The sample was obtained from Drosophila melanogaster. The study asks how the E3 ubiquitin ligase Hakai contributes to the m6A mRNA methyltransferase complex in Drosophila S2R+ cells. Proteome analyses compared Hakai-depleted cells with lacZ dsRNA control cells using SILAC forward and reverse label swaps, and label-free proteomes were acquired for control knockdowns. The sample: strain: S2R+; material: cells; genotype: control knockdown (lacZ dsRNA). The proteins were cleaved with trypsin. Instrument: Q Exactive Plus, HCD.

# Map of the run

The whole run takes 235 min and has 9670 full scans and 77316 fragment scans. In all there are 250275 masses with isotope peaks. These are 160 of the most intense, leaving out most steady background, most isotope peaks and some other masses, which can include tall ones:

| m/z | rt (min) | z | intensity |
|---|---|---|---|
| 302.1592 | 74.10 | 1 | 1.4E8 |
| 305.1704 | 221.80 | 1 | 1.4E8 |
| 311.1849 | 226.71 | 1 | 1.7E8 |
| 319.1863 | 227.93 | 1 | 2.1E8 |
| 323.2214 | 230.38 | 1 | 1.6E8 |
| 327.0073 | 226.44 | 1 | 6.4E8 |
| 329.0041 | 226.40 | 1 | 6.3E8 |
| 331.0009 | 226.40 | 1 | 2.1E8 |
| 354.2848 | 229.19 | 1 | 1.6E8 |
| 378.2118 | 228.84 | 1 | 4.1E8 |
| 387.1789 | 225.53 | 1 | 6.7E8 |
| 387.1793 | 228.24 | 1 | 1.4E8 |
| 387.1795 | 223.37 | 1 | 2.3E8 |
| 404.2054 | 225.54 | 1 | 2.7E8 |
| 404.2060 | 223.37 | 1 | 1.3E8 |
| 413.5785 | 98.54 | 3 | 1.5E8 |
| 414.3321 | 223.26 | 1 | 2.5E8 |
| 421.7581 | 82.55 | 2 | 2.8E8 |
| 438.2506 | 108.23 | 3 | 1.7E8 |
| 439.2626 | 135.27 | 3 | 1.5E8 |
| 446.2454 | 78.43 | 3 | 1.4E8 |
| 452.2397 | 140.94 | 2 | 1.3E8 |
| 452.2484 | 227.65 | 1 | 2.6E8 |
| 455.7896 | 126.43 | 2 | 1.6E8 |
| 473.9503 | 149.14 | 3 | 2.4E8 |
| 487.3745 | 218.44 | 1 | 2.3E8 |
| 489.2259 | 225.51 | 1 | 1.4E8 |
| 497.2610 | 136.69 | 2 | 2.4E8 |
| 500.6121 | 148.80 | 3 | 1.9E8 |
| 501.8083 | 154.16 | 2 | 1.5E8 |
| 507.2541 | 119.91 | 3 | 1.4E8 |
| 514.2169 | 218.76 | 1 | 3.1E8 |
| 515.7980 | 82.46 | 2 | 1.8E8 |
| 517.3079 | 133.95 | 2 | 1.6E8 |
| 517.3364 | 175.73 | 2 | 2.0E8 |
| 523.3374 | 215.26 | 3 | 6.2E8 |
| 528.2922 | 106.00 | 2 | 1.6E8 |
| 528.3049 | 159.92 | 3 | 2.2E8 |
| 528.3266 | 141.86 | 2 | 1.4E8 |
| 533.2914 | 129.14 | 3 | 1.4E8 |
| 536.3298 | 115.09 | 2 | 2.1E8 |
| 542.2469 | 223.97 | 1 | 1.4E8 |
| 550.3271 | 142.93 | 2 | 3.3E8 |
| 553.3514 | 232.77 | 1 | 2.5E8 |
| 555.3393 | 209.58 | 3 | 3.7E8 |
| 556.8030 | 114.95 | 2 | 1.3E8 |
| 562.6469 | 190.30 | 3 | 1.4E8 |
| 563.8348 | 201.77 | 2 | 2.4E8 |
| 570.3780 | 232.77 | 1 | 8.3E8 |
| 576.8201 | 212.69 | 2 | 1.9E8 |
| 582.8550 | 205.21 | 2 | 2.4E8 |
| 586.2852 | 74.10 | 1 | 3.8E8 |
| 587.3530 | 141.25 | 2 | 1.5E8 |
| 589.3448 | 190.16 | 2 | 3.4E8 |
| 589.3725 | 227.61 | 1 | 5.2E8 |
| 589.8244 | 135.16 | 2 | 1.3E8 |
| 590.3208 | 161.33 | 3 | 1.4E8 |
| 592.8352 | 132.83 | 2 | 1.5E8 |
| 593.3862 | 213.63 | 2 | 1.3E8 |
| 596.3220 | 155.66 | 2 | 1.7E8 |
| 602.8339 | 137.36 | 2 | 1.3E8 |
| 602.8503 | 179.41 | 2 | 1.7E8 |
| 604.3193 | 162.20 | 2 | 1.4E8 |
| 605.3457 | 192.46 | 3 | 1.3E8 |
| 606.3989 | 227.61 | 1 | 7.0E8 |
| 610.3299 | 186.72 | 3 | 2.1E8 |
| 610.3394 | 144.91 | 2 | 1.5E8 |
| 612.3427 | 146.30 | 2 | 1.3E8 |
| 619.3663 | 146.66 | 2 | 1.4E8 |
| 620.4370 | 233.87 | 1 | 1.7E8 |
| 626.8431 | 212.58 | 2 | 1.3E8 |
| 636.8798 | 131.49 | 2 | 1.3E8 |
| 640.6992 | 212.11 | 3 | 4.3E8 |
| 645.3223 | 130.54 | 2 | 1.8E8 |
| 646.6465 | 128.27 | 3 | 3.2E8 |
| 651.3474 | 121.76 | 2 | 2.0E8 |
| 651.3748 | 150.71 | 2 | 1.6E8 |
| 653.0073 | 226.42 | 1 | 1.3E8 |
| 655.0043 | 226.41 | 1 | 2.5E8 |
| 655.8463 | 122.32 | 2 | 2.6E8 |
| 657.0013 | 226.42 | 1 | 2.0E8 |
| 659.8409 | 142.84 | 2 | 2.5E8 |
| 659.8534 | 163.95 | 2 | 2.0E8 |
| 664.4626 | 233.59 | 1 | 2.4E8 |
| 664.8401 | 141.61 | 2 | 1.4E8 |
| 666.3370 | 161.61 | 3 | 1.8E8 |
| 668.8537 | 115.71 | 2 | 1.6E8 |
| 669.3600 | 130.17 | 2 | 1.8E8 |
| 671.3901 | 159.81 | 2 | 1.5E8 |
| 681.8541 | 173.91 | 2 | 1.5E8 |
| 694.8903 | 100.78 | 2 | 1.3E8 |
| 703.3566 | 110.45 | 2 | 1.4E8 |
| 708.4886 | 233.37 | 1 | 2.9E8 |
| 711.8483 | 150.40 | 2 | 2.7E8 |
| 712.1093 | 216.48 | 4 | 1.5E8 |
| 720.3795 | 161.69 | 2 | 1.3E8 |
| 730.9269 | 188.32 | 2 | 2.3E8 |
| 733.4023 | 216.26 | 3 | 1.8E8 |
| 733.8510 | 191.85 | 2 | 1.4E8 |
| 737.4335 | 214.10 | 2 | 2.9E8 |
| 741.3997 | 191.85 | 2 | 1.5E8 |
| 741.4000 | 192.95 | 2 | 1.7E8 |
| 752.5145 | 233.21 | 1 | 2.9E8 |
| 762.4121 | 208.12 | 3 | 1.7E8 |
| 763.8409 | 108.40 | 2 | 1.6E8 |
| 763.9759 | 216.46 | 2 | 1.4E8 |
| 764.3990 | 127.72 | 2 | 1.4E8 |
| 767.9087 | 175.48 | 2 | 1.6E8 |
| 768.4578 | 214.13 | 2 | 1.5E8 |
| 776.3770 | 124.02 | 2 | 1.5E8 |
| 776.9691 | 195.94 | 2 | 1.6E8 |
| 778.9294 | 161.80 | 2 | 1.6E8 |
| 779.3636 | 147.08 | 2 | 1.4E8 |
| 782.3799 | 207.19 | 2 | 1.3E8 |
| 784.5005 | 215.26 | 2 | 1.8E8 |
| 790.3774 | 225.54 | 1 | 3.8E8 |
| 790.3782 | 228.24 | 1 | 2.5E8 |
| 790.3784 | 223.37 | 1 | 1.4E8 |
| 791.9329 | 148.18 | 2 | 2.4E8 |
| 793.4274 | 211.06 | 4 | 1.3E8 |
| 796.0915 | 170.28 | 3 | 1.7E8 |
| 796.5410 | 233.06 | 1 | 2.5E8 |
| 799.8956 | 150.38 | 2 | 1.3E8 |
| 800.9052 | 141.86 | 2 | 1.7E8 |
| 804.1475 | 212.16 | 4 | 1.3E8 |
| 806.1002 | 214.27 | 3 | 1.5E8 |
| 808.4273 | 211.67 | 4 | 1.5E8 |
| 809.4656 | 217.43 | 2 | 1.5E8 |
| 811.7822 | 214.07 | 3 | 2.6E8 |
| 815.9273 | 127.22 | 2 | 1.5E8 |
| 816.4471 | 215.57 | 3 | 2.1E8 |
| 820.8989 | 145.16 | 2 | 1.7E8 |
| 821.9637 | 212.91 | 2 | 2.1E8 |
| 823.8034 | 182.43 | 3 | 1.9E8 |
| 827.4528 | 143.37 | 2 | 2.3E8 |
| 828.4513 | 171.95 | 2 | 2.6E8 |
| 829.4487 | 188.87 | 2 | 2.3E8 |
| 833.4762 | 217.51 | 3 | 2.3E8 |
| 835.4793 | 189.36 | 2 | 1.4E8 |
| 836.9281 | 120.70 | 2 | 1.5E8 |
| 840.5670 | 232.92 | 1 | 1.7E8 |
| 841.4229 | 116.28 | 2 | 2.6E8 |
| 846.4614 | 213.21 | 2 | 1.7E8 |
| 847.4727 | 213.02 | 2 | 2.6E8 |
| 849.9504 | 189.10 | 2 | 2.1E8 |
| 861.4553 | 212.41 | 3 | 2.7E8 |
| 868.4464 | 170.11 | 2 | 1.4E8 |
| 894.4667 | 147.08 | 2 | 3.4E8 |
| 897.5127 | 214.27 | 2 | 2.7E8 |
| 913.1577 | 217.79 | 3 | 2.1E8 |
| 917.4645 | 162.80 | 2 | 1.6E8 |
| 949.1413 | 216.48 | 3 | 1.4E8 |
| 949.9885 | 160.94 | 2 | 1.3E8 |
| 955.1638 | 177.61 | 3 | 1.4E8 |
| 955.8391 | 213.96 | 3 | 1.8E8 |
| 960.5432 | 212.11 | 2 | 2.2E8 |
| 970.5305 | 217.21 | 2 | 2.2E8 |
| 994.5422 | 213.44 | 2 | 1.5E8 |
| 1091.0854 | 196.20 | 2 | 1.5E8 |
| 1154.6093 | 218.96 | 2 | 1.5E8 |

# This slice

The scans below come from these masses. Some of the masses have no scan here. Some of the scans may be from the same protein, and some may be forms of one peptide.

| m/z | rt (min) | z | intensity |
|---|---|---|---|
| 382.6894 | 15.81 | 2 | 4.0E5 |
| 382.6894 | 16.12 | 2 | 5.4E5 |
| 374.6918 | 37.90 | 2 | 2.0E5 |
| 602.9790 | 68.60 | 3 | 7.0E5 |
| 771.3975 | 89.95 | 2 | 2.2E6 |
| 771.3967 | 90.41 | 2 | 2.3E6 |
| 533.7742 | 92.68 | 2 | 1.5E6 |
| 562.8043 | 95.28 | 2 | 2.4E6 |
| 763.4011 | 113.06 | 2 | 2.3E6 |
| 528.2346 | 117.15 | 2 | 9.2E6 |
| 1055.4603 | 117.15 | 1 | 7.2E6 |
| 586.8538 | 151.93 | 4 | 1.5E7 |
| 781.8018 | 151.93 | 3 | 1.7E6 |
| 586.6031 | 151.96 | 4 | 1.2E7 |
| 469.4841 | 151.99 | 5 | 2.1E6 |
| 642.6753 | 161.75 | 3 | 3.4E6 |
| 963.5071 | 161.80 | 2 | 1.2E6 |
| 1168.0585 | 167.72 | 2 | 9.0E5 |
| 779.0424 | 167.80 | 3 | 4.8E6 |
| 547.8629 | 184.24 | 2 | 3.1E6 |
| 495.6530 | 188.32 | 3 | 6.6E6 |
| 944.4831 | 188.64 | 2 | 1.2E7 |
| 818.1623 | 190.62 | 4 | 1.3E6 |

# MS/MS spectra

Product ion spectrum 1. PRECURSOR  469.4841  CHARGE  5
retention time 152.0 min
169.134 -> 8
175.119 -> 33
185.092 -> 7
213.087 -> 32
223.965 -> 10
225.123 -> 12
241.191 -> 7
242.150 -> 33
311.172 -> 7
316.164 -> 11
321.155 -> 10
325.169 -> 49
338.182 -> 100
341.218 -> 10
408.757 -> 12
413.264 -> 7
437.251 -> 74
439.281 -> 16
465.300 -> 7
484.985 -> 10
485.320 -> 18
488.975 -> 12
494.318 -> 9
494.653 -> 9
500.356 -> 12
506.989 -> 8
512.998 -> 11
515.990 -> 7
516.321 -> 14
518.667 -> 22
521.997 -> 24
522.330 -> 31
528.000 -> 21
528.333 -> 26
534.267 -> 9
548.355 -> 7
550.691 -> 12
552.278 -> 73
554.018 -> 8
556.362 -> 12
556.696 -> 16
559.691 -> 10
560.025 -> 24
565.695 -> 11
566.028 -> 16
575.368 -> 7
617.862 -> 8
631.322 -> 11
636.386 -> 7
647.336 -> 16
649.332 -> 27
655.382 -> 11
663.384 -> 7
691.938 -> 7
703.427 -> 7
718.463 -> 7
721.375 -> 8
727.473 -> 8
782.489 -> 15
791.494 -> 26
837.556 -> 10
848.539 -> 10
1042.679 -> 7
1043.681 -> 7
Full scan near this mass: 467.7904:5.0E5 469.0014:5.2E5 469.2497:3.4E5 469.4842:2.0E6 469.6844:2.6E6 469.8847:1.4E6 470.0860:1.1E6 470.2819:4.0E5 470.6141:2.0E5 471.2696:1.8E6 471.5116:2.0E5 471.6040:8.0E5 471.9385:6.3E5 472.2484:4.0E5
Sequences that fit:
- LQVKPHLLIKPNVTLPDVYR [high]
Protein: 5'-3' exoribonuclease 1 (pcm, E1JJR3)
Peaks accounted for:
175.12,y1 +R
338.18,y2 +Y
437.25,y3 +V
552.28,y4 +D
649.33,y5 +P
325.17,y5(2+)
242.15,b2 +LQ
341.22,b3 +V
703.43,b6 +KPH
408.76,b7(2+) +L
465.30,b8(2+) +L
1042.68,b9 +I
494.32,b13(3+)
791.49,b14(2+) +T
528.00,b14(3+)
565.70,b15(3+) +L
636.39,b17(3+) +PD
321.16,y2-NH3
534.27,y4-H2O
631.32,y5-H2O
316.16,y5-H2O(2+)
225.12,b2-NH3
548.36,b5-H2O
782.49,b14-H2O(2+)
185.09,internal PD-CO
213.09,internal PD
311.17,internal PNV
494.65,b13(3+) iso1
528.33,b14(3+) iso1
566.03,b15(3+) iso1
1043.68,b9 iso1

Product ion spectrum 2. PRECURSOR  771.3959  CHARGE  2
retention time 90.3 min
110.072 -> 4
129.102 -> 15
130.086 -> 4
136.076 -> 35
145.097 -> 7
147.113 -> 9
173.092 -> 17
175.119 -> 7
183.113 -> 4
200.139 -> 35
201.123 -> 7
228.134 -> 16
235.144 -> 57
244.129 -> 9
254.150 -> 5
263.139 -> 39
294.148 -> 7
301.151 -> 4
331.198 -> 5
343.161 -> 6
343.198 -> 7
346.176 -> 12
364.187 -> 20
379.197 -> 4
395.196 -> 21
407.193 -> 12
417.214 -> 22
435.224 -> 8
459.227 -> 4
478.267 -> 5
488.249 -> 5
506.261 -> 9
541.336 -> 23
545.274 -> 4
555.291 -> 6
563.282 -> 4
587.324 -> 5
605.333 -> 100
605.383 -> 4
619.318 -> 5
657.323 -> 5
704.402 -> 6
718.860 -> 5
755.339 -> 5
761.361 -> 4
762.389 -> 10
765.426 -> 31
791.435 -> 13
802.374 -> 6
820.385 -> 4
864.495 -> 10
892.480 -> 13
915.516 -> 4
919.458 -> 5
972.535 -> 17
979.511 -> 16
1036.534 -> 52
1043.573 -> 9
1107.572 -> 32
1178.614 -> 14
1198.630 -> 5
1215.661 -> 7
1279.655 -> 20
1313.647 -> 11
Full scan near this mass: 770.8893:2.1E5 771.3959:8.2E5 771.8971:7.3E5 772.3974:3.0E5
Sequences that fit:
- YVTAAGSTSVPITM[+15.9949]K [high]
Protein: 5'-3' exoribonuclease 1 (pcm, E1JJR3)
Peaks accounted for:
147.11,y1 +K
294.15,y2 +M[+15.9949]
395.20,y3 +T
605.33,y5 +PI
704.40,y6 +V
791.44,y7 +S
892.48,y8 +T
979.51,y9 +S
1036.53,y10 +G
1107.57,y11 +A
1178.61,y12 +A
1279.66,y13 +T
263.14,b2 +YV
364.19,b3 +T
435.22,b4 +A
506.26,b5 +A
563.28,b6 +G
129.10,y1-H2O
130.09,y1-NH3
331.20,y3-CH4SO
541.34,y5-CH4SO
587.32,y5-H2O
915.52,y9-CH4SO
972.54,y10-CH4SO
1043.57,y11-CH4SO
1215.66,y13-CH4SO
346.18,b3-H2O
417.21,b4-H2O
488.25,b5-H2O
545.27,b6-H2O
820.39,b9-H2O
919.46,b10-H2O
235.14,a2
478.27,a5
762.39,prec-H2O(2+)
145.10,internal TA-CO
173.09,internal TA
183.11,internal VT-H2O
201.12,internal VT
244.13,internal TAA
301.15,internal TAAG
343.20,internal VTAA
459.23,internal PITM[+15.9949]
136.08,Imm-Y

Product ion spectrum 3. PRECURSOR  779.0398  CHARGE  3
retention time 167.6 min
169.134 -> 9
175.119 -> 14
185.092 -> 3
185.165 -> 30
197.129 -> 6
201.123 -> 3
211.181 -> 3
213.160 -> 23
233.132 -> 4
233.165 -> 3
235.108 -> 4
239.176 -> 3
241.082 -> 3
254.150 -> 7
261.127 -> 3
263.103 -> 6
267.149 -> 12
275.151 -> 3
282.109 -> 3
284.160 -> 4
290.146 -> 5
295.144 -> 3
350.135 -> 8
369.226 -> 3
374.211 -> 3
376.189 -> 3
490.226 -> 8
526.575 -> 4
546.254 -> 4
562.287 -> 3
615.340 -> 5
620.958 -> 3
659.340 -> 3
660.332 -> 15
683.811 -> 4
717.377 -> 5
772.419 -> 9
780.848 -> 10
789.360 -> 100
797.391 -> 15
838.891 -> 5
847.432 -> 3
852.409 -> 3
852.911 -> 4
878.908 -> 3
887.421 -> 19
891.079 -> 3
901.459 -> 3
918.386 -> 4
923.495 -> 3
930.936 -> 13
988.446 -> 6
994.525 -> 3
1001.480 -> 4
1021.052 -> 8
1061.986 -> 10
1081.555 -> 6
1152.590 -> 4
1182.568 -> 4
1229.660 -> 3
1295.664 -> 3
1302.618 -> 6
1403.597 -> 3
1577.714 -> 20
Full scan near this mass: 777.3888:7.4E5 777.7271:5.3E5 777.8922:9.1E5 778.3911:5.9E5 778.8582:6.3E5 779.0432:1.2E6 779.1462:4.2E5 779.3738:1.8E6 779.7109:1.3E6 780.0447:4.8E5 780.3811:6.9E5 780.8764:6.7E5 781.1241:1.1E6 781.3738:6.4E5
Sequences that fit:
- VLFDSPVPNC[+125.0477]NNIHGIAEDR [high]
Protein: 5'-3' exoribonuclease 1 (pcm, E1JJR3)
Peaks accounted for:
175.12,y1 +R
290.15,y2 +D
490.23,y4 +AE
660.33,y6 +GI
797.39,y7 +H
683.81,y11(2+)
1577.71,y13 +PN
789.36,y13(2+)
838.89,y14(2+) +V
887.42,y15(2+) +P
930.94,y16(2+) +S
988.45,y17(2+) +D
1061.99,y18(2+) +F
213.16,b2 +VL
562.29,b5 +FDS
659.34,b6 +P
780.85,y13-NH3(2+)
878.91,y15-NH3(2+)
185.17,a2
169.13,internal PV-CO
185.09,internal SP
197.13,internal PV
235.11,internal FD-CO
263.10,internal FD
284.16,internal SPV
350.14,internal FDS
376.19,internal LFD

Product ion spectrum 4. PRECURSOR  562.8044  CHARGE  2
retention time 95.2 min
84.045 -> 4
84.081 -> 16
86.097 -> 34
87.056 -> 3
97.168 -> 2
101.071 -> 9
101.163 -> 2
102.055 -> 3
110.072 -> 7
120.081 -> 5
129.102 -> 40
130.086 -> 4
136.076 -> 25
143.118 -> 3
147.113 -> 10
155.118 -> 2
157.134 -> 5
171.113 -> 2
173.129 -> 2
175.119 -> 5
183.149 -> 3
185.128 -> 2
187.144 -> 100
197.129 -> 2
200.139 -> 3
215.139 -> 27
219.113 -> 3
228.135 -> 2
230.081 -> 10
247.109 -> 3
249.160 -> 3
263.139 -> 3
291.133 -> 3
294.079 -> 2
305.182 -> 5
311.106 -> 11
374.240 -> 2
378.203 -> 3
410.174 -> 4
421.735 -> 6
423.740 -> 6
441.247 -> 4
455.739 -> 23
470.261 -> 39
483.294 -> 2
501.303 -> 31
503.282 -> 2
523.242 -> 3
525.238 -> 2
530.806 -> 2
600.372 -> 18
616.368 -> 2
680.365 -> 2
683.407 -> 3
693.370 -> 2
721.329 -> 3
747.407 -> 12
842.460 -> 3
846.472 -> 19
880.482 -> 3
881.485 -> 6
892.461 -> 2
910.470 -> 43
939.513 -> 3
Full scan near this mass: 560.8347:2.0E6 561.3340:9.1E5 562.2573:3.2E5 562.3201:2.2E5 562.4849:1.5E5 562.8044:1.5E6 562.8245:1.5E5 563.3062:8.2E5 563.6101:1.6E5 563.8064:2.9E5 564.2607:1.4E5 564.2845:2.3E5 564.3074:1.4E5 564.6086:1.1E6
Sequences that fit:
- TIYM[+15.9949]VPVGTK [high]
Protein: 5'-3' exoribonuclease 1 (pcm, E1JJR3)
Peaks accounted for:
147.11,y1 +K
305.18,y3 +GT
501.30,y5 +PV
600.37,y6 +V
747.41,y7 +M[+15.9949]
910.47,y8 +Y
455.74,y8(2+)
215.14,b2 +TI
378.20,b3 +Y
525.24,b4 +M[+15.9949]
129.10,y1-H2O
130.09,y1-NH3
483.29,y5-H2O
683.41,y7-CH4SO
846.47,y8-CH4SO
892.46,y8-H2O
423.74,y8-CH4SO(2+)
197.13,b2-H2O
187.14,a2
530.81,prec-CH4SO(2+)
311.11,internal YM[+15.9949]
410.17,internal YM[+15.9949]V
84.08,Imm-K-NH3
86.10,Imm-L/I
136.08,Imm-Y

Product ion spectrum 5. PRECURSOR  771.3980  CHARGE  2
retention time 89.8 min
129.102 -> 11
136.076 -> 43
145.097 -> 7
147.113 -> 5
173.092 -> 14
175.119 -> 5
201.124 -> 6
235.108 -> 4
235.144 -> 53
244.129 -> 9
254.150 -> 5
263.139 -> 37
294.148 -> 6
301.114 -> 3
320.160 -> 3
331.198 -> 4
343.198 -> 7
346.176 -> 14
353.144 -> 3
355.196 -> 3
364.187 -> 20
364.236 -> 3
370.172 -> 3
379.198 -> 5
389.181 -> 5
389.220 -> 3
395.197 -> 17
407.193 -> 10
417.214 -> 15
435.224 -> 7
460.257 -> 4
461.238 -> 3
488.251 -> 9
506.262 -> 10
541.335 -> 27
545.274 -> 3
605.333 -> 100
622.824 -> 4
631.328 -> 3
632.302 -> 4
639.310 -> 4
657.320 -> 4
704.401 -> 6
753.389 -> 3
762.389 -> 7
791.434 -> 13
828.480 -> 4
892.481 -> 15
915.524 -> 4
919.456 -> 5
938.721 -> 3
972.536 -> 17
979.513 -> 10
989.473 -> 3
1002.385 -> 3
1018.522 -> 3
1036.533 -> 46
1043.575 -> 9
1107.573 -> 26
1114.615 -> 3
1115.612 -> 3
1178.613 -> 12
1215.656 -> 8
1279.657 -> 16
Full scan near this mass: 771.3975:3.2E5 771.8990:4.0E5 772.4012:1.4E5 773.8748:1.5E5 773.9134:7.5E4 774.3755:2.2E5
Same precursor as scan 2 and at about the same time. The peaks in common include that scan's y6, y7, y8, y9, y10, y11, y12 and y13.
Sequences that fit:
- YVTAAGSTSVPITM[+15.9949]K [high]
Protein: 5'-3' exoribonuclease 1 (pcm, E1JJR3)
Peaks accounted for:
147.11,y1 +K
294.15,y2 +M[+15.9949]
395.20,y3 +T
605.33,y5 +PI
704.40,y6 +V
791.43,y7 +S
892.48,y8 +T
979.51,y9 +S
1036.53,y10 +G
1107.57,y11 +A
1178.61,y12 +A
1279.66,y13 +T
263.14,b2 +YV
364.19,b3 +T
435.22,b4 +A
506.26,b5 +A
129.10,y1-H2O
331.20,y3-CH4SO
541.34,y5-CH4SO
828.48,y8-CH4SO
972.54,y10-CH4SO
1018.52,y10-H2O
1043.58,y11-CH4SO
1114.62,y12-CH4SO
1215.66,y13-CH4SO
631.33,y13-H2O(2+)
346.18,b3-H2O
417.21,b4-H2O
488.25,b5-H2O
545.27,b6-H2O
632.30,b7-H2O
919.46,b10-H2O
235.14,a2
762.39,prec-H2O(2+)
145.10,internal TA-CO
173.09,internal TA
201.12,internal VT
244.13,internal TAA
343.20,internal VTAA
136.08,Imm-Y
1115.61,y12-CH4SO iso1

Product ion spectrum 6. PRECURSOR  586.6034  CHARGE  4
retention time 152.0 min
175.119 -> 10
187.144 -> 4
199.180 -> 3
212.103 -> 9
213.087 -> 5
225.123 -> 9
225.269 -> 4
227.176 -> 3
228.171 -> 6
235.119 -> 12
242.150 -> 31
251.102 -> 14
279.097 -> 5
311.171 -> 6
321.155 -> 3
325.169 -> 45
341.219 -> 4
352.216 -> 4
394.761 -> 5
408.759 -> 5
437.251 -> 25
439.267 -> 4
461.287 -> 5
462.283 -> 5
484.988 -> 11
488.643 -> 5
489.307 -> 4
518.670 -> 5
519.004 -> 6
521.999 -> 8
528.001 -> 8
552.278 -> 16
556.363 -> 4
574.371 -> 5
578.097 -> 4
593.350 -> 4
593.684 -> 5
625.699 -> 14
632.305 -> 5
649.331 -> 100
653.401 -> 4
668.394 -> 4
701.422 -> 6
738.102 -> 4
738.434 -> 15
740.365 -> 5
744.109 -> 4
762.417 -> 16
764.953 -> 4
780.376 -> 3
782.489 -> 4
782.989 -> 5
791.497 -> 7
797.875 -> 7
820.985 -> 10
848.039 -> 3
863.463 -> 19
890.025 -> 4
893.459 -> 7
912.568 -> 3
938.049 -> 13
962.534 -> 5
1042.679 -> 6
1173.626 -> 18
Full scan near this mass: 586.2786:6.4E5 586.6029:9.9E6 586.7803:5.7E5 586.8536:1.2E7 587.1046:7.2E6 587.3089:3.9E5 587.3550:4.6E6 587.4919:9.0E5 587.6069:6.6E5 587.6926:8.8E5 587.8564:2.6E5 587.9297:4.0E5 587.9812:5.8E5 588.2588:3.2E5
The same neutral mass as scan 1, at another charge and at about the same time. The peaks in common include scan 1's b9, b14(2+), b14(3+), y1, y3, y4, y5 and y5(2+).
Sequences that fit:
- LQVKPHLLIKPNVTLPDVYR [high]
Protein: 5'-3' exoribonuclease 1 (pcm, E1JJR3)
Peaks accounted for:
175.12,y1 +R
437.25,y3 +VY
552.28,y4 +D
649.33,y5 +P
325.17,y5(2+)
762.42,y6 +L
863.46,y7 +T
962.53,y8 +V
1173.63,y10 +PN
820.99,y14(2+)
593.35,y15(3+) +H
938.05,y16(2+) +P
625.70,y16(3+)
668.39,y17(3+) +K
701.42,y18(3+) +V
744.11,y19(3+) +Q
242.15,b2 +LQ
341.22,b3 +V
352.22,b6(2+) +KPH
408.76,b7(2+) +L
1042.68,b9 +LI
791.50,b14(2+)
528.00,b14(3+)
848.04,b15(2+) +L
321.16,y2-NH3
632.31,y5-NH3
225.12,b2-NH3
912.57,b8-NH3
782.49,b14-H2O(2+)
782.99,b14-NH3(2+)
199.18,internal LL-CO
212.10,internal PN
213.09,internal PD
227.18,internal LL
228.17,internal VK
235.12,internal PH
311.17,internal PNV
439.27,internal KPNV
461.29,internal PHLL
462.28,internal VKPH
574.37,internal PHLLI
593.68,y15(3+) iso1

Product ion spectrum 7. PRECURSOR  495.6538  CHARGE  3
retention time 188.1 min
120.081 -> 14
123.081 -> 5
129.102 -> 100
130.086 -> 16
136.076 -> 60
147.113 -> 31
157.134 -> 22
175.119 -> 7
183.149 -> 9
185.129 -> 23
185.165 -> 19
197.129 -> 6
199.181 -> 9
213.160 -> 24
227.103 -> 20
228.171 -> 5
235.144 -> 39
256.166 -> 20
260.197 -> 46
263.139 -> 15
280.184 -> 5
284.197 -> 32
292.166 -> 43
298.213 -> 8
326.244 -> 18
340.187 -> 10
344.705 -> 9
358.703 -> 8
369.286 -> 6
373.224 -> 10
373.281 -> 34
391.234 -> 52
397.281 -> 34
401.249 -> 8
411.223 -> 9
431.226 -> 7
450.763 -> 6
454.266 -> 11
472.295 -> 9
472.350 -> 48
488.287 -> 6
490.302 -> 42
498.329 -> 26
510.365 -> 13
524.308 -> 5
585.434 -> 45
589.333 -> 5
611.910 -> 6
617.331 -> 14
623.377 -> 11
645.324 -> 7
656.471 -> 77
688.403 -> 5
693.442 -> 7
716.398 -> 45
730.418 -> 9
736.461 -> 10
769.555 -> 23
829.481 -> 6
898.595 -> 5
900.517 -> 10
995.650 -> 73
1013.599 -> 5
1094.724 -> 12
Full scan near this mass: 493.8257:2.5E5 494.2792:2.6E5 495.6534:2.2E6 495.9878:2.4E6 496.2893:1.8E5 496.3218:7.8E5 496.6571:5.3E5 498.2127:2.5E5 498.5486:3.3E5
Sequences that fit:
- VYKVPEIALVIIK [high]
Protein: 5'-3' exoribonuclease 1 (pcm, E1JJR3)
Peaks accounted for:
147.11,y1 +K
260.20,y2 +I
373.28,y3 +I
472.35,y4 +V
585.43,y5 +L
656.47,y6 +A
769.56,y7 +I
898.60,y8 +E
995.65,y9 +P
498.33,y9(2+)
1094.72,y10 +V
611.91,y11(2+) +K
693.44,y12(2+) +Y
263.14,b2 +VY
391.23,b3 +K
490.30,b4 +V
716.40,b6 +PE
358.70,b6(2+)
829.48,b7 +I
900.52,b8 +A
450.76,b8(2+)
1013.60,b9 +L
129.10,y1-H2O
130.09,y1-NH3
373.22,b3-H2O
472.30,b4-H2O
235.14,a2
688.40,a6
157.13,internal IA-CO
185.13,internal IA
185.17,internal LV-CO
197.13,internal VP
213.16,internal LV
227.10,internal PE
228.17,internal KV
284.20,internal ALV
292.17,internal YK
298.21,internal IAL
326.24,internal LVI
340.19,internal PEI
397.28,internal IALV
411.22,internal PEIA
454.27,internal KVPE
488.29,internal YKVP
524.31,internal PEIAL
623.38,internal PEIALV
136.08,Imm-Y

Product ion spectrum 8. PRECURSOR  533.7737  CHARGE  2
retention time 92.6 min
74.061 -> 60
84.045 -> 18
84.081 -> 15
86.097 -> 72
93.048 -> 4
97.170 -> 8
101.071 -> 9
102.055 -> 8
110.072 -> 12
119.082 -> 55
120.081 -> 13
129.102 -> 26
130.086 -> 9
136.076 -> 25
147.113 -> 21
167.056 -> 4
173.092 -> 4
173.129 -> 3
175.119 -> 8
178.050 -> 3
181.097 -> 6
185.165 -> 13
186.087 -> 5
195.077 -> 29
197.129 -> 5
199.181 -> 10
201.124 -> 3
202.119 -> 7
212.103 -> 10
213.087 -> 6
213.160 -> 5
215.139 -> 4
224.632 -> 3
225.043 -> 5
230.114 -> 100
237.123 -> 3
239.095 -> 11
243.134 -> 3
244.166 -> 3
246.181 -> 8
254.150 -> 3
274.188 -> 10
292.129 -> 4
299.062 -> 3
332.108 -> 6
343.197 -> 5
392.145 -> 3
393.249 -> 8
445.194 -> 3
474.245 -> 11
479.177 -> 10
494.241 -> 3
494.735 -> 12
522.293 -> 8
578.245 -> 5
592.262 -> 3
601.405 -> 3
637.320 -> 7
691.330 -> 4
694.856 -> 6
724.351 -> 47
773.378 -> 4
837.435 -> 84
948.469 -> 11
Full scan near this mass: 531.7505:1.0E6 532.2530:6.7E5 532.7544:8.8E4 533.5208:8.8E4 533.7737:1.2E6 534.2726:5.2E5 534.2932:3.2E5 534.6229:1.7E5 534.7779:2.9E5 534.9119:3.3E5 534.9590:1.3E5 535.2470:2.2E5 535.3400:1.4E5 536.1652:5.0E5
Sequences that fit:
- TQISDEFVK [high]
Protein: 5'-3' exoribonuclease 1 (pcm, E1JJR3)
Peaks accounted for:
147.11,y1 +K
246.18,y2 +V
393.25,y3 +F
522.29,y4 +E
637.32,y5 +D
724.35,y6 +S
837.44,y7 +I
230.11,b2 +TQ
343.20,b3 +I
129.10,y1-H2O
130.09,y1-NH3
948.47,y8-NH3
474.25,y8-H2O(2+)
212.10,b2-H2O
213.09,b2-NH3
74.06,a1
202.12,a2
173.13,internal IS-CO
201.12,internal IS
332.11,internal SDE
392.15,internal DEF
445.19,internal ISDE
479.18,internal SDEF
84.05,Imm-E-H2O
84.08,Imm-K-NH3
86.10,Imm-L/I
101.07,Imm-Q
102.06,Imm-E
120.08,Imm-F

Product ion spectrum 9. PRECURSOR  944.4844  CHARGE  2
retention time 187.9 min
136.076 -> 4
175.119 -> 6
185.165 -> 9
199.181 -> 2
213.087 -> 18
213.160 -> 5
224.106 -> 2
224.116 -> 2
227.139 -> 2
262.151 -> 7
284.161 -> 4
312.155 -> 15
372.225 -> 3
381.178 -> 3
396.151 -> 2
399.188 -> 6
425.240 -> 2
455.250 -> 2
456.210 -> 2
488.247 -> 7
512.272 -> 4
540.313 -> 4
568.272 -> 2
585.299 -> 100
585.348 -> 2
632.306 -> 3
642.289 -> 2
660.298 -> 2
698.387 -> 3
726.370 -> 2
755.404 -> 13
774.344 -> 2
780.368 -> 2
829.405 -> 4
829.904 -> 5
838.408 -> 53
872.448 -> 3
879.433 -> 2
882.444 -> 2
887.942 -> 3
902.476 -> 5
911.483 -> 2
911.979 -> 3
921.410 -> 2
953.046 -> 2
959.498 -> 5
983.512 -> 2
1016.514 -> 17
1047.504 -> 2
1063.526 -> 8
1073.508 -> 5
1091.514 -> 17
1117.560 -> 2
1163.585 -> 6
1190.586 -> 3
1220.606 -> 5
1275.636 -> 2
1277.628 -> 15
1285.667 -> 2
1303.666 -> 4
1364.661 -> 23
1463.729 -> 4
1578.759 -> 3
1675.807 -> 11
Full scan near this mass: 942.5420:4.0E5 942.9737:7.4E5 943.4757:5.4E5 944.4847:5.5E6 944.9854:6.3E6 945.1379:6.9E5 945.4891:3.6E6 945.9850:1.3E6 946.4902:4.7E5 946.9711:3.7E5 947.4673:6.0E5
Sequences that fit:
- LVPDVSGGFGGFGLPPESR [high]
Protein: Derlin-1 (Der-1, Q9VQ57)
Peaks accounted for:
175.12,y1 +R
262.15,y2 +S
488.25,y4 +PE
585.30,y5 +P
698.39,y6 +L
755.40,y7 +G
902.48,y8 +F
959.50,y9 +G
1016.51,y10 +G
1163.59,y11 +F
1220.61,y12 +G
1277.63,y13 +G
1364.66,y14 +S
1463.73,y15 +V
1578.76,y16 +D
1675.81,y17 +P
838.41,y17(2+)
887.94,y18(2+) +V
213.16,b2 +LV
425.24,b4 +PD
872.45,b9
1190.59,b13
1303.67,b14 +L
568.27,y5-NH3
829.41,y17-H2O(2+)
879.43,y18-NH3(2+)
1285.67,b14-H2O
185.17,a2
213.09,internal PD
312.16,internal VPD
399.19,internal PDVS
456.21,internal PDVSG
829.90,y17-H2O(2+) iso1

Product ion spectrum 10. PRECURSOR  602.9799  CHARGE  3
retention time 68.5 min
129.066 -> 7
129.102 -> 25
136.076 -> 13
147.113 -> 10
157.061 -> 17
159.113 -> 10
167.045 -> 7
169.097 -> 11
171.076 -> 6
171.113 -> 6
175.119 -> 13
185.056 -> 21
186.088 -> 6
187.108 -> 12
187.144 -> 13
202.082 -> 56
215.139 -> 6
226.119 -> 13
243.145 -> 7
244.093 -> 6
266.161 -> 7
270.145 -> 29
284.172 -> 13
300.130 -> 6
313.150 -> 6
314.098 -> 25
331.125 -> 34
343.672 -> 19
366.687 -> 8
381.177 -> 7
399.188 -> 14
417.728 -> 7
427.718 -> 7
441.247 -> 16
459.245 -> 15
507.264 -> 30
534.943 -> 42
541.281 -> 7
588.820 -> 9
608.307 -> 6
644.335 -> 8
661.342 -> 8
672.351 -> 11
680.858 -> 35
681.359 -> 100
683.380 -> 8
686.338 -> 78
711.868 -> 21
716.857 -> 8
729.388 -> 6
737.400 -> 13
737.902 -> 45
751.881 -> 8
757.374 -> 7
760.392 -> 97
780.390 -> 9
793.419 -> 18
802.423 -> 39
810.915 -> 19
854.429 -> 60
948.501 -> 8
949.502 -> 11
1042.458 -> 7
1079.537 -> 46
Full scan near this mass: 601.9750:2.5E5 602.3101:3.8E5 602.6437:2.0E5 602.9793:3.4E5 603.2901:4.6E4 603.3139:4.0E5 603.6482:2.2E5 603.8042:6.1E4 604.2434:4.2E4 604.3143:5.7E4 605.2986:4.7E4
Sequences that fit:
- VSTPTNKPQPAPNNWR [high]
Protein: 5'-3' exoribonuclease 1 (pcm, E1JJR3)
Peaks accounted for:
175.12,y1 +R
686.34,y5
343.67,y5(2+)
757.37,y6 +A
854.43,y7 +P
427.72,y7(2+)
1079.54,y9 +PQ
661.34,y11(2+) +NK
711.87,y12(2+) +T
760.39,y13(2+) +P
507.26,y13(3+)
810.92,y14(2+) +T
187.11,b2 +VS
751.88,y13-NH3(2+)
169.10,b2-H2O
270.15,b3-H2O
159.11,a2
313.15,internal PTN
441.25,internal PTNK

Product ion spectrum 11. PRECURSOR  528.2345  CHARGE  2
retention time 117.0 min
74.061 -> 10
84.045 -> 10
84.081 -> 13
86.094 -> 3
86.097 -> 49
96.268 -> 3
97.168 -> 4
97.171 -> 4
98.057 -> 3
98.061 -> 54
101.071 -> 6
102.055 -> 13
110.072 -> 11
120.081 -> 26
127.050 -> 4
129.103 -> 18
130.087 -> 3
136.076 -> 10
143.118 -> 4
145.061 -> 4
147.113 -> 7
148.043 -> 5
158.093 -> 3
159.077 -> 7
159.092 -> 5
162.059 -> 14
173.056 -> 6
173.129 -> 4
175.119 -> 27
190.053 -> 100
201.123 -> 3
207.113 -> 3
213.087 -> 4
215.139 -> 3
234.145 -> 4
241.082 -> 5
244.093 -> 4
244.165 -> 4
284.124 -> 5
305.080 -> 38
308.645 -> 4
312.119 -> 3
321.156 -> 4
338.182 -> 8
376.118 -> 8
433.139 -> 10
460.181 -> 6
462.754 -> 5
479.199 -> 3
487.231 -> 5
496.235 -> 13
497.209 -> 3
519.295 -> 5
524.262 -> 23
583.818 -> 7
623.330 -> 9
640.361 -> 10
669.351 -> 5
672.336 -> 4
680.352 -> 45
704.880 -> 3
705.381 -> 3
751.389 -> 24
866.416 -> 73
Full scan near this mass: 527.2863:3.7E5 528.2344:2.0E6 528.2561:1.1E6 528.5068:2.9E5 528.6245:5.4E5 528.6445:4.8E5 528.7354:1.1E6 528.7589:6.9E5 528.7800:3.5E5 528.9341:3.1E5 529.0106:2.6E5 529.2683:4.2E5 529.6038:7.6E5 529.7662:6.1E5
Sequences that fit:
- [+42.0106]-M[+15.9949]DAGVWYR [high]
Protein: Derlin-1 (Der-1, Q9VQ57)
Peaks accounted for:
175.12,y1 +R
338.18,y2 +Y
524.26,y3 +W
623.33,y4 +V
680.35,y5 +G
751.39,y6 +A
866.42,y7 +D
190.05,b1 +[+42.0106]-M[+15.9949]
305.08,b2 +D
376.12,b3 +A
433.14,b4 +G
158.09,y1-NH3
321.16,y2-NH3
241.08,b2-CH4SO
312.12,b3-CH4SO
162.06,a1
496.24,prec-CH4SO(2+)
244.09,internal DAG
136.08,Imm-Y
159.09,Imm-W

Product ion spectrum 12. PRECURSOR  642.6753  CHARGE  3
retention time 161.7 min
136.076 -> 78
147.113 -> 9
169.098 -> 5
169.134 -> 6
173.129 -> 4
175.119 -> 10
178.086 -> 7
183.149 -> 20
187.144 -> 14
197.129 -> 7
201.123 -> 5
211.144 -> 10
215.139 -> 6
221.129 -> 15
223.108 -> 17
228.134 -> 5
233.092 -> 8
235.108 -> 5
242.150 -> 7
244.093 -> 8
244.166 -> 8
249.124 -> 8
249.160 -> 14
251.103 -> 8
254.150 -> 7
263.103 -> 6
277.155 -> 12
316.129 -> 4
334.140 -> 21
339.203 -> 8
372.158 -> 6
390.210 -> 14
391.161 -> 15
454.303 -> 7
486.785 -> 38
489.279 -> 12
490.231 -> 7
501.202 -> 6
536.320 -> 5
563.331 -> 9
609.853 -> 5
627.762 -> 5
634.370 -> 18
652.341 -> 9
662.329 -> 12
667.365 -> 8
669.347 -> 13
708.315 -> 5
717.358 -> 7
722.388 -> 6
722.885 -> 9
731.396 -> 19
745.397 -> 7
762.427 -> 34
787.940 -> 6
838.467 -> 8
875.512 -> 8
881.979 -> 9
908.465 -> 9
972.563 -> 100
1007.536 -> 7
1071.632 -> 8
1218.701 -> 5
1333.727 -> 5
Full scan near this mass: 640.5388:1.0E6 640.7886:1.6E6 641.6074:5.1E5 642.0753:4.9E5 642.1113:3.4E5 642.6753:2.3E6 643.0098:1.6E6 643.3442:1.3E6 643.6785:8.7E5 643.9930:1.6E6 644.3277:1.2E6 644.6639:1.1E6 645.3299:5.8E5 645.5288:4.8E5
Sequences that fit:
- YSTIQDFVPIQAYRPK [high]
Protein: 5'-3' exoribonuclease 1 (pcm, E1JJR3)
Peaks accounted for:
147.11,y1 +K
244.17,y2 +P
563.33,y4 +YR
634.37,y5 +A
762.43,y6 +Q
875.51,y7 +I
972.56,y8 +P
486.79,y8(2+)
1071.63,y9 +V
536.32,y9(2+)
1218.70,y10 +F
609.85,y10(2+)
1333.73,y11 +D
667.37,y11(2+)
731.40,y12(2+) +Q
787.94,y13(2+) +I
838.47,y14(2+) +T
881.98,y15(2+) +S
251.10,b2 +YS
708.32,b6
745.40,y6-NH3
722.39,y12-H2O(2+)
722.89,y12-NH3(2+)
233.09,b2-H2O
334.14,b3-H2O
223.11,a2
169.13,internal VP-CO
183.15,internal PI-CO
187.14,internal TI-CO
197.13,internal VP
211.14,internal PI
215.14,internal TI
235.11,internal AY
242.15,internal IQ
244.09,internal QD
263.10,internal DF
339.20,internal PIQ
391.16,internal QDF
490.23,internal QDFV
136.08,Imm-Y

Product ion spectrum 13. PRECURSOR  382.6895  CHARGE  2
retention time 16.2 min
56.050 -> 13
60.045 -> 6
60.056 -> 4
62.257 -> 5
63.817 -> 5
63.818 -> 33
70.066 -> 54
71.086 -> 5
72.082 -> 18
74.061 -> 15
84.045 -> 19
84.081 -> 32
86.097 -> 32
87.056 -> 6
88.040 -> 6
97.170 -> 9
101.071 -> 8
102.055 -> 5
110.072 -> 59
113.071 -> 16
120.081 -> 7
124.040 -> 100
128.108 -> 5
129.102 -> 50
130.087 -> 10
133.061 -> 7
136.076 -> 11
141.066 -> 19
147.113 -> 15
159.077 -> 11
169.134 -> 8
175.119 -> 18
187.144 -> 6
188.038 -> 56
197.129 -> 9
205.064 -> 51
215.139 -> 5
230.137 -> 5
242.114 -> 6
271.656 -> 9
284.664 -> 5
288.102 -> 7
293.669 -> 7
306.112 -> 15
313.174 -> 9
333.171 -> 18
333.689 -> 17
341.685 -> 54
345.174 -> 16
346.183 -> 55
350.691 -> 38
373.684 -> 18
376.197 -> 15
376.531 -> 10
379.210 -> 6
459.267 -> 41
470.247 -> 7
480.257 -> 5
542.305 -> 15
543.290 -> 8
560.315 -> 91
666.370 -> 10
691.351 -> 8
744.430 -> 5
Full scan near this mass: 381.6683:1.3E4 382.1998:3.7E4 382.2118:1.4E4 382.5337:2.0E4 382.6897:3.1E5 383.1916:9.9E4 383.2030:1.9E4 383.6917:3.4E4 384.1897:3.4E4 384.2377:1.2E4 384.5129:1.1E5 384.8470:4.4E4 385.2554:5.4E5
Sequences that fit:
- GM[+15.9949]TLGRN [fairly high]
Protein: Derlin-1 (Der-1, Q9VQ57)
Peaks accounted for:
133.06,y1 +N
346.18,y3 +GR
459.27,y4 +L
230.14,y4(2+)
560.32,y5 +T
205.06,b2 +GM[+15.9949]
306.11,b3 +T
542.31,y5-H2O
543.29,y5-NH3
271.66,y5-H2O(2+)
345.17,y6-H2O(2+)
141.07,b2-CH4SO
242.11,b3-CH4SO
288.10,b3-H2O
350.69,prec-CH4SO(2+)
373.68,prec-H2O(2+)
74.06,Imm-T
86.10,Imm-L/I
87.06,Imm-N

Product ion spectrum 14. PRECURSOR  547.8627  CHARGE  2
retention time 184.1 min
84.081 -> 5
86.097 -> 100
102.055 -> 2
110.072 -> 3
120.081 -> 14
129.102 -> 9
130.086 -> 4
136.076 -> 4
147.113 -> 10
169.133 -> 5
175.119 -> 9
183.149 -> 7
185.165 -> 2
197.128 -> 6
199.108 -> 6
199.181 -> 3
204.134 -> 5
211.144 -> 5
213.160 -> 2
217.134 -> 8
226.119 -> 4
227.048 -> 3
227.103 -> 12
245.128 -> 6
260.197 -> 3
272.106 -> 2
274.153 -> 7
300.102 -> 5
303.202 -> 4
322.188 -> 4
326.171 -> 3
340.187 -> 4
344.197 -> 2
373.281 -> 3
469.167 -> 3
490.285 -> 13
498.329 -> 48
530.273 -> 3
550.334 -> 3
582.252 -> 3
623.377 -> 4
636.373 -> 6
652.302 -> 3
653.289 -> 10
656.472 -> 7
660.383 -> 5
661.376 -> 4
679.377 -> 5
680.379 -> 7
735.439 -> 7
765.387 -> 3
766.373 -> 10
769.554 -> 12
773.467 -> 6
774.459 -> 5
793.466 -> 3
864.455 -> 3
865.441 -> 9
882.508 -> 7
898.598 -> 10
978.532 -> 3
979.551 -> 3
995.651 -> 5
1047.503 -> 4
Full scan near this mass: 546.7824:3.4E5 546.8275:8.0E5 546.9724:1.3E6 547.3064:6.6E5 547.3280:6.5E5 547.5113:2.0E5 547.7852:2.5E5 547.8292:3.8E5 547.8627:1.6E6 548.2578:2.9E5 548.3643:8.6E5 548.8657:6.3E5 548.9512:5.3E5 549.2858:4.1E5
Compared with scan 7, the neutral mass is about 390.23 Da lighter. Shared peaks include that scan's y1, y2, y3, y6, y7, y8, y9 and y9(2+). Moved by the same mass: scan 7's b6 to 326.17 (b3 here), b9 to 623.38 (b6 here).
Sequences that fit:
- VPEIALVIIK [high]
Protein: 5'-3' exoribonuclease 1 (pcm, E1JJR3)
Peaks accounted for:
147.11,y1 +K
260.20,y2 +I
373.28,y3 +I
656.47,y6 +ALV
769.55,y7 +I
898.60,y8 +E
995.65,y9 +P
498.33,y9(2+)
197.13,b2 +VP
326.17,b3 +E
623.38,b6 +IAL
129.10,y1-H2O
130.09,y1-NH3
169.13,a2
185.17,internal LV-CO
199.11,internal PE-CO
213.16,internal LV
227.10,internal PE
340.19,internal PEI
84.08,Imm-K-NH3
86.10,Imm-L/I
102.06,Imm-E

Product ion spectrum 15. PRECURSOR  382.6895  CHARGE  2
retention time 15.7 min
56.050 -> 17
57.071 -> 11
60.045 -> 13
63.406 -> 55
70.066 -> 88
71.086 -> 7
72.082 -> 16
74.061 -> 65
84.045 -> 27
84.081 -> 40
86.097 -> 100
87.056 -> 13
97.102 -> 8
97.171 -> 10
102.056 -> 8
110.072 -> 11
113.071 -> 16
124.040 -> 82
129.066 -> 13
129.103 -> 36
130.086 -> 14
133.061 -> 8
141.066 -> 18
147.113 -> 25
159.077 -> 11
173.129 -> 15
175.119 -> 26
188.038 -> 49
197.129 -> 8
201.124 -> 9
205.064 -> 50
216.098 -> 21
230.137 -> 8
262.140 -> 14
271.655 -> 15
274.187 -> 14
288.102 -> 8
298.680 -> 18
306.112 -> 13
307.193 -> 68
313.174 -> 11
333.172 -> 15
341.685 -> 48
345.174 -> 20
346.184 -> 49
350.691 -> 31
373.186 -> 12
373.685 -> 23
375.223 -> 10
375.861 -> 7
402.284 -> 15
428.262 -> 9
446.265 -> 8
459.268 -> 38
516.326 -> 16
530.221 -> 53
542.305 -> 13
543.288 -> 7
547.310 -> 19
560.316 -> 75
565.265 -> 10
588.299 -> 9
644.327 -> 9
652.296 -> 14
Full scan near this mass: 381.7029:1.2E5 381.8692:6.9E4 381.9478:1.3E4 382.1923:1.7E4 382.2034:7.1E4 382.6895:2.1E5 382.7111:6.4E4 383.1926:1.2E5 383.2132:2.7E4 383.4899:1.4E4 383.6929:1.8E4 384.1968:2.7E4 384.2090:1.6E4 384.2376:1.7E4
The same precursor as scan 13 and at about the same time. The peaks in common include that scan's b2, b3, y1, y3, y4, y4(2+) and y5.
Sequences that fit:
- GM[+15.9949]TLGRN [fairly high]
Protein: Derlin-1 (Der-1, Q9VQ57)
Peaks accounted for:
133.06,y1 +N
346.18,y3 +GR
459.27,y4 +L
230.14,y4(2+)
560.32,y5 +T
205.06,b2 +GM[+15.9949]
306.11,b3 +T
542.31,y5-H2O
543.29,y5-NH3
271.66,y5-H2O(2+)
345.17,y6-H2O(2+)
141.07,b2-CH4SO
288.10,b3-H2O
350.69,prec-CH4SO(2+)
373.69,prec-H2O(2+)
428.26,internal TLGR
74.06,Imm-T
86.10,Imm-L/I
87.06,Imm-N

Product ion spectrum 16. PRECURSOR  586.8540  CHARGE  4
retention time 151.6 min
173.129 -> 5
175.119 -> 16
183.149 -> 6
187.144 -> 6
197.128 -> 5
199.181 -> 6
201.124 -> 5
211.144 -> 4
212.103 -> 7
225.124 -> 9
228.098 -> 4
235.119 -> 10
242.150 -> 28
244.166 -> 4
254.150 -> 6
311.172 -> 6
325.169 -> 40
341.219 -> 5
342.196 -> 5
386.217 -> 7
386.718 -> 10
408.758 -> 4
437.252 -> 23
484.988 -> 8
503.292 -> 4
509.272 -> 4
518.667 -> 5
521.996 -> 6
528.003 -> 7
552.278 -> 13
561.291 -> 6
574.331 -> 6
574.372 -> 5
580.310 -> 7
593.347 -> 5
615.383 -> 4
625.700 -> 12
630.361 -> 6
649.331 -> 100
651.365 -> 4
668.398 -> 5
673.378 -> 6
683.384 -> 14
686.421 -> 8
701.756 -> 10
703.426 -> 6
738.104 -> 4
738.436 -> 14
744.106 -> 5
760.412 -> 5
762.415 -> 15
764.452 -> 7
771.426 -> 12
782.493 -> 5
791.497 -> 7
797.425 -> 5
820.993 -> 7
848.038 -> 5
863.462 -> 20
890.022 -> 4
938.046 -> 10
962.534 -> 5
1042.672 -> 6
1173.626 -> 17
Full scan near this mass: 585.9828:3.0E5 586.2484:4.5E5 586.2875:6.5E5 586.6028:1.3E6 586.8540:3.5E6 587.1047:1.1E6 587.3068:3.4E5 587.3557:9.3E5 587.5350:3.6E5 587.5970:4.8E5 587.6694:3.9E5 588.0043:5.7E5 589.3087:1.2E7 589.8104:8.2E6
Sequences that fit:
- LQVKPHLLIKPNVTLPDVYR as its M+1 isotope [high]
Protein: 5'-3' exoribonuclease 1 (pcm, E1JJR3)
Peaks accounted for:
175.12,y1 +R
437.25,y3 +VY
552.28,y4 +D
649.33,y5 +P
325.17,y5(2+)
762.42,y6 +L
863.46,y7 +T
962.53,y8 +V
1173.63,y10 +PN
651.37,y11(2+) +K
764.45,y13(2+) +LI
820.99,y14(2+) +L
593.35,y15(3+) +H
938.05,y16(2+) +P
625.70,y16(3+)
668.40,y17(3+) +K
744.11,y19(3+) +QV
242.15,b2 +LQ
341.22,b3 +V
703.43,b6 +KPH
408.76,b7(2+) +L
1042.67,b9 +LI
791.50,b14(2+)
528.00,b14(3+)
848.04,b15(2+) +L
225.12,b2-NH3
782.49,b14-H2O(2+)
173.13,internal VT-CO
183.15,internal LP-CO
201.12,internal VT
211.14,internal LP
212.10,internal PN
235.12,internal PH
311.17,internal PNV
574.37,internal PHLLI

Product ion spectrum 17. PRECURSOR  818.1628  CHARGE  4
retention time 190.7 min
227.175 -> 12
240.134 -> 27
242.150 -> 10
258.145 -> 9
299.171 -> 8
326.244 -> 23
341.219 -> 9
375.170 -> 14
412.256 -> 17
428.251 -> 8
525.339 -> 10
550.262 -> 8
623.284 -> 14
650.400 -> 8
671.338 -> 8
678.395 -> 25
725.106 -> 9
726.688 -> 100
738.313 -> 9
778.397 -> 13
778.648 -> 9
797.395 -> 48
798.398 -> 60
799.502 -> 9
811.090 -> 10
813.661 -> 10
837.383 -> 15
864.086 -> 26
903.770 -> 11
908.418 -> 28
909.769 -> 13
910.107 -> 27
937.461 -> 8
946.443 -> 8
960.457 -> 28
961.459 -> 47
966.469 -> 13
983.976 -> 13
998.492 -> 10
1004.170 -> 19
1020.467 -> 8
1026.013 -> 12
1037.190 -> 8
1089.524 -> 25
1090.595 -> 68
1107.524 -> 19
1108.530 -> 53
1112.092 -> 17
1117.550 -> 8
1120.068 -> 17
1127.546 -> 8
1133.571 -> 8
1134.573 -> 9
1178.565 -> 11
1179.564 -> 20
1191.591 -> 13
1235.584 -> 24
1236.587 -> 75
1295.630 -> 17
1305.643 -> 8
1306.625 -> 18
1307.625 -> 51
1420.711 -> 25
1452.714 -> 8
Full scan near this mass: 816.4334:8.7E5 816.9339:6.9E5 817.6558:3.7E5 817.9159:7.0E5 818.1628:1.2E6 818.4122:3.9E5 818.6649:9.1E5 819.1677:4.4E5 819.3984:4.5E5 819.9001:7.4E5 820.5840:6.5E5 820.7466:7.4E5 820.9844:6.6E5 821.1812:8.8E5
Sequences that fit:
- GTVIGIHPVTDPNPVRLEC[+125.0477]VHAVDTFC[+125.0477]K as its M+2 isotope [high]
Protein: 5'-3' exoribonuclease 1 (pcm, E1JJR3)
Peaks accounted for:
375.17,y2 +C[+125.0477]K
623.28,y4 +TF
738.31,y5 +D
837.38,y6 +V
908.42,y7 +A
983.98,y15(2+)
1089.52,y17(2+) +PN
726.69,y17(3+)
1295.63,y21(2+)
864.09,y21(3+)
909.77,y22(3+) +H
1420.71,y23(2+) +I
966.47,y24(3+) +G
1004.17,y25(3+) +I
1037.19,y26(3+) +V
258.15,b3 +GTV
428.25,b5 +IG
678.40,b7 +IH
1090.60,b11
1112.09,b20(2+)
811.09,b22(3+) +HA
240.13,b3-H2O
650.40,a7
910.11,y22(3+) iso1

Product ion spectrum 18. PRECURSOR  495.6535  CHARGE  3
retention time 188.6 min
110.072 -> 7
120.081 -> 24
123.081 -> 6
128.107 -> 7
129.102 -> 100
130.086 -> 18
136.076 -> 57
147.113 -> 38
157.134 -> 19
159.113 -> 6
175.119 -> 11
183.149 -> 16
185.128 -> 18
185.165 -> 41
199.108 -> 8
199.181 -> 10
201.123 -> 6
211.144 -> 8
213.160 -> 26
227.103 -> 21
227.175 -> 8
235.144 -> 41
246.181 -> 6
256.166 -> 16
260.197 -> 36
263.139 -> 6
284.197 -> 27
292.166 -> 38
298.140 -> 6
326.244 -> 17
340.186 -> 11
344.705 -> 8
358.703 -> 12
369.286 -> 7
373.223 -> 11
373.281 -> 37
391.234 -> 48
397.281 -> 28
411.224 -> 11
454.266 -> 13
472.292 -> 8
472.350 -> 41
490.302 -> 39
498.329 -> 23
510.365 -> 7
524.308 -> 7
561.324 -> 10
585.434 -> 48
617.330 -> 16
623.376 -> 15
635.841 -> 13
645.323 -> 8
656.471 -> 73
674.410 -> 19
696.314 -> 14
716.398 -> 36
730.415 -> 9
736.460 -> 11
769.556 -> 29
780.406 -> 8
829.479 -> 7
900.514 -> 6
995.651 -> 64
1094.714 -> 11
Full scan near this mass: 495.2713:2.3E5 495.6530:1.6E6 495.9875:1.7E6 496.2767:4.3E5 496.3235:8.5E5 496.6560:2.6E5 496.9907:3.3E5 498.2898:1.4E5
Same precursor as scan 7 and at about the same time. Recurring here: scan 7's y3, y4, y5, y6, y7, y9, y9(2+) and y10.
Sequences that fit:
- VYKVPEIALVIIK [high]
Protein: 5'-3' exoribonuclease 1 (pcm, E1JJR3)
Peaks accounted for:
147.11,y1 +K
260.20,y2 +I
373.28,y3 +I
472.35,y4 +V
585.43,y5 +L
656.47,y6 +A
769.56,y7 +I
995.65,y9 +PE
498.33,y9(2+)
1094.71,y10 +V
263.14,b2 +VY
391.23,b3 +K
490.30,b4 +V
716.40,b6 +PE
358.70,b6(2+)
829.48,b7 +I
900.51,b8 +A
129.10,y1-H2O
130.09,y1-NH3
373.22,b3-H2O
472.29,b4-H2O
235.14,a2
157.13,internal IA-CO
185.13,internal IA
185.17,internal LV-CO
199.11,internal PE-CO
199.18,internal II-CO
213.16,internal LV
227.10,internal PE
227.18,internal II
284.20,internal ALV
292.17,internal YK
326.24,internal LVI
340.19,internal PEI
397.28,internal IALV
411.22,internal PEIA
454.27,internal KVPE
524.31,internal PEIAL
623.38,internal PEIALV
136.08,Imm-Y

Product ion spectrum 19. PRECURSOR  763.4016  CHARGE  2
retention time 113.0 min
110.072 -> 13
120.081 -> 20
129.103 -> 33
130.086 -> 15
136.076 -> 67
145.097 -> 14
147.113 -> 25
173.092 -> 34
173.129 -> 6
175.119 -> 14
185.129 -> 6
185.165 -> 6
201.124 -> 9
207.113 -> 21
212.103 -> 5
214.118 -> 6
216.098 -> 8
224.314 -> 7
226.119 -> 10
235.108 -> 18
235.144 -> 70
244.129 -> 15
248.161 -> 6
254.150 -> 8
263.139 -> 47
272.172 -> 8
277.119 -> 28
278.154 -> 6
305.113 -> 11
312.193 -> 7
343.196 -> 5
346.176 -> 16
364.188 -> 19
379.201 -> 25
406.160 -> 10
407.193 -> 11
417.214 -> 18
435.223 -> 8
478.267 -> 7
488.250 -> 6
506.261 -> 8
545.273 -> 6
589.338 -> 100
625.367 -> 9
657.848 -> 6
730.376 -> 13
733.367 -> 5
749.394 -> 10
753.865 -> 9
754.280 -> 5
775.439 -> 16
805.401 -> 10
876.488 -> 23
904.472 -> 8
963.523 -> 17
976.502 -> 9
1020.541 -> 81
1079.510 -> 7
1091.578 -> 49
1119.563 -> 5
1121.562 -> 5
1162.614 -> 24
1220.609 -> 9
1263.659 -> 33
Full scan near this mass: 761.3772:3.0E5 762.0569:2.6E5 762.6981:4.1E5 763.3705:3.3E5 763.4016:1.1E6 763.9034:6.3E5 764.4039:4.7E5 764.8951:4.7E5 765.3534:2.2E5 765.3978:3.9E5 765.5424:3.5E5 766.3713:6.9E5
Compared with scan 2, the neutral mass is about 15.99 Da lighter. Shared peaks include scan 2's b2, b3, b4, b5 and y1. Moved by the same mass: scan 2's y2 to 278.15, y3 to 379.20, y5 to 589.34, y7 to 775.44, y8 to 876.49.
Sequences that fit:
- YVTAAGSTSVPITMK [high]
Protein: 5'-3' exoribonuclease 1 (pcm, E1JJR3)
Peaks accounted for:
147.11,y1 +K
278.15,y2 +M
379.20,y3 +T
589.34,y5 +PI
775.44,y7 +SV
876.49,y8 +T
963.52,y9 +S
1020.54,y10 +G
1091.58,y11 +A
1162.61,y12 +A
1263.66,y13 +T
263.14,b2 +YV
364.19,b3 +T
435.22,b4 +A
506.26,b5 +A
129.10,y1-H2O
130.09,y1-NH3
346.18,b3-H2O
417.21,b4-H2O
488.25,b5-H2O
545.27,b6-H2O
235.14,a2
478.27,a5
145.10,internal TA-CO
173.09,internal TA
173.13,internal VT-CO
201.12,internal VT
216.10,internal AGS
226.12,internal TAA-H2O
244.13,internal TAA
312.19,internal PIT
343.20,internal VTAA
136.08,Imm-Y

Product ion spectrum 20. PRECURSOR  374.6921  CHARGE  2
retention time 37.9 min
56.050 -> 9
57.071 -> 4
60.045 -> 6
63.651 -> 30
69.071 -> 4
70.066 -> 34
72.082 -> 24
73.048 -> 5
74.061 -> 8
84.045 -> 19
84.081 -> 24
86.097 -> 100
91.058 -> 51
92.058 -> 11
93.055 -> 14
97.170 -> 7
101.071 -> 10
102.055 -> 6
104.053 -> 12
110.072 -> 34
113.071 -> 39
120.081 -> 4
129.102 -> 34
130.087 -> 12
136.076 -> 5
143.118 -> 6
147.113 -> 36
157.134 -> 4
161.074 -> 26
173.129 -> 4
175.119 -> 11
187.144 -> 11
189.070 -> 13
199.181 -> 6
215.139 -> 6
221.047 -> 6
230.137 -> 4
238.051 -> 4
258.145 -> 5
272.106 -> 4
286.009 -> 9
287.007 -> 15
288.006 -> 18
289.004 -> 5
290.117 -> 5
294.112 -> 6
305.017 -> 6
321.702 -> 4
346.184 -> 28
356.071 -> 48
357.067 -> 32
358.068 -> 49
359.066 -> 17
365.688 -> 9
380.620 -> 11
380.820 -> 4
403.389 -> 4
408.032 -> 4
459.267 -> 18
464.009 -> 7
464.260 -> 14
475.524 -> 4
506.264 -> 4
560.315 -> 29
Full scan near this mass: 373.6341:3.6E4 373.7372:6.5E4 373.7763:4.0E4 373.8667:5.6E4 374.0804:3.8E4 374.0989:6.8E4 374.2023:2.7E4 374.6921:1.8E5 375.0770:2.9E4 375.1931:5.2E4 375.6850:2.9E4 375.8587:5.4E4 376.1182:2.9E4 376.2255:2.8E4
Compared with scan 13, this peptide measures about 15.99 Da lighter. The peaks in common include that scan's y3, y4, y4(2+) and y5. Moved by the same mass: that scan's b2 to 189.07, b3 to 290.12.
Sequences that fit:
- GMTLGRN [low]
Protein: Derlin-1 (Der-1, Q9VQ57), if the peptide is right
Peaks accounted for:
346.18,y3 +GRN
459.27,y4 +L
230.14,y4(2+)
560.32,y5 +T
189.07,b2 +GM
290.12,b3 +T
272.11,b3-H2O
161.07,a2
365.69,prec-H2O(2+)
74.06,Imm-T
86.10,Imm-L/I
104.05,Imm-M

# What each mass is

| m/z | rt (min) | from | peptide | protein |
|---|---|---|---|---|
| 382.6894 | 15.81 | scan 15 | GM[+15.9949]TLGRN | Der-1 |
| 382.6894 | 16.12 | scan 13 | GM[+15.9949]TLGRN | Der-1 |
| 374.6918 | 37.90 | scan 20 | GMTLGRN (uncertain) | Der-1, if the peptide is right |
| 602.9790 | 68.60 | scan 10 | VSTPTNKPQPAPNNWR | pcm |
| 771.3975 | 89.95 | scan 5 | YVTAAGSTSVPITM[+15.9949]K | pcm |
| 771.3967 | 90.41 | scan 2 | YVTAAGSTSVPITM[+15.9949]K | pcm |
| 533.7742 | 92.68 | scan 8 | TQISDEFVK | pcm |
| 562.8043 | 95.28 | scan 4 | TIYM[+15.9949]VPVGTK | pcm |
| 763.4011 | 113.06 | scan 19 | YVTAAGSTSVPITMK | pcm |
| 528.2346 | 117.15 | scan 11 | [+42.0106]-M[+15.9949]DAGVWYR | Der-1 |
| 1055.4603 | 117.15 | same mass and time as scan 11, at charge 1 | [+42.0106]-M[+15.9949]DAGVWYR | Der-1 |
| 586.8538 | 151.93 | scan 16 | LQVKPHLLIKPNVTLPDVYR as its M+1 isotope | pcm |
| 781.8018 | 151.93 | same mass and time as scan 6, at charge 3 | LQVKPHLLIKPNVTLPDVYR | pcm |
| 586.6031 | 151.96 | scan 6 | LQVKPHLLIKPNVTLPDVYR | pcm |
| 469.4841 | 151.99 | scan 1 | LQVKPHLLIKPNVTLPDVYR | pcm |
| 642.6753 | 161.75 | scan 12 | YSTIQDFVPIQAYRPK | pcm |
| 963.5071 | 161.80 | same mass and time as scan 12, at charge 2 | YSTIQDFVPIQAYRPK | pcm |
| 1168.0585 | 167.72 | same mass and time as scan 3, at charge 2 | VLFDSPVPNC[+125.0477]NNIHGIAEDR | pcm |
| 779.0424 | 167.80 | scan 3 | VLFDSPVPNC[+125.0477]NNIHGIAEDR | pcm |
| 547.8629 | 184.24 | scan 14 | VPEIALVIIK | pcm |
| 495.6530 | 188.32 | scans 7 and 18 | VYKVPEIALVIIK | pcm |
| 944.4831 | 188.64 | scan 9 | LVPDVSGGFGGFGLPPESR | Der-1 |
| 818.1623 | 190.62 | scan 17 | GTVIGIHPVTDPNPVRLEC[+125.0477]VHAVDTFC[+125.0477]K as its M+2 isotope | pcm |

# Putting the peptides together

- Scans 1, 2, 3, 4, 5, 6, 7, 8, 10, 12, 14, 16, 17, 18 and 19: 10 peptides of 5'-3' exoribonuclease 1 (pcm, E1JJR3). These scans cover residues 1035-1054, 1070-1140, 1175-1198, 1232-1247 and 1482-1497 of its 1613 residues.
- Scans 9, 11, 13 and 15: 3 peptides of Derlin-1 (Der-1, Q9VQ57). These scans cover residues 1-8, 207-225 and 239-245 of its 245 residues. Scan 20 may belong here too.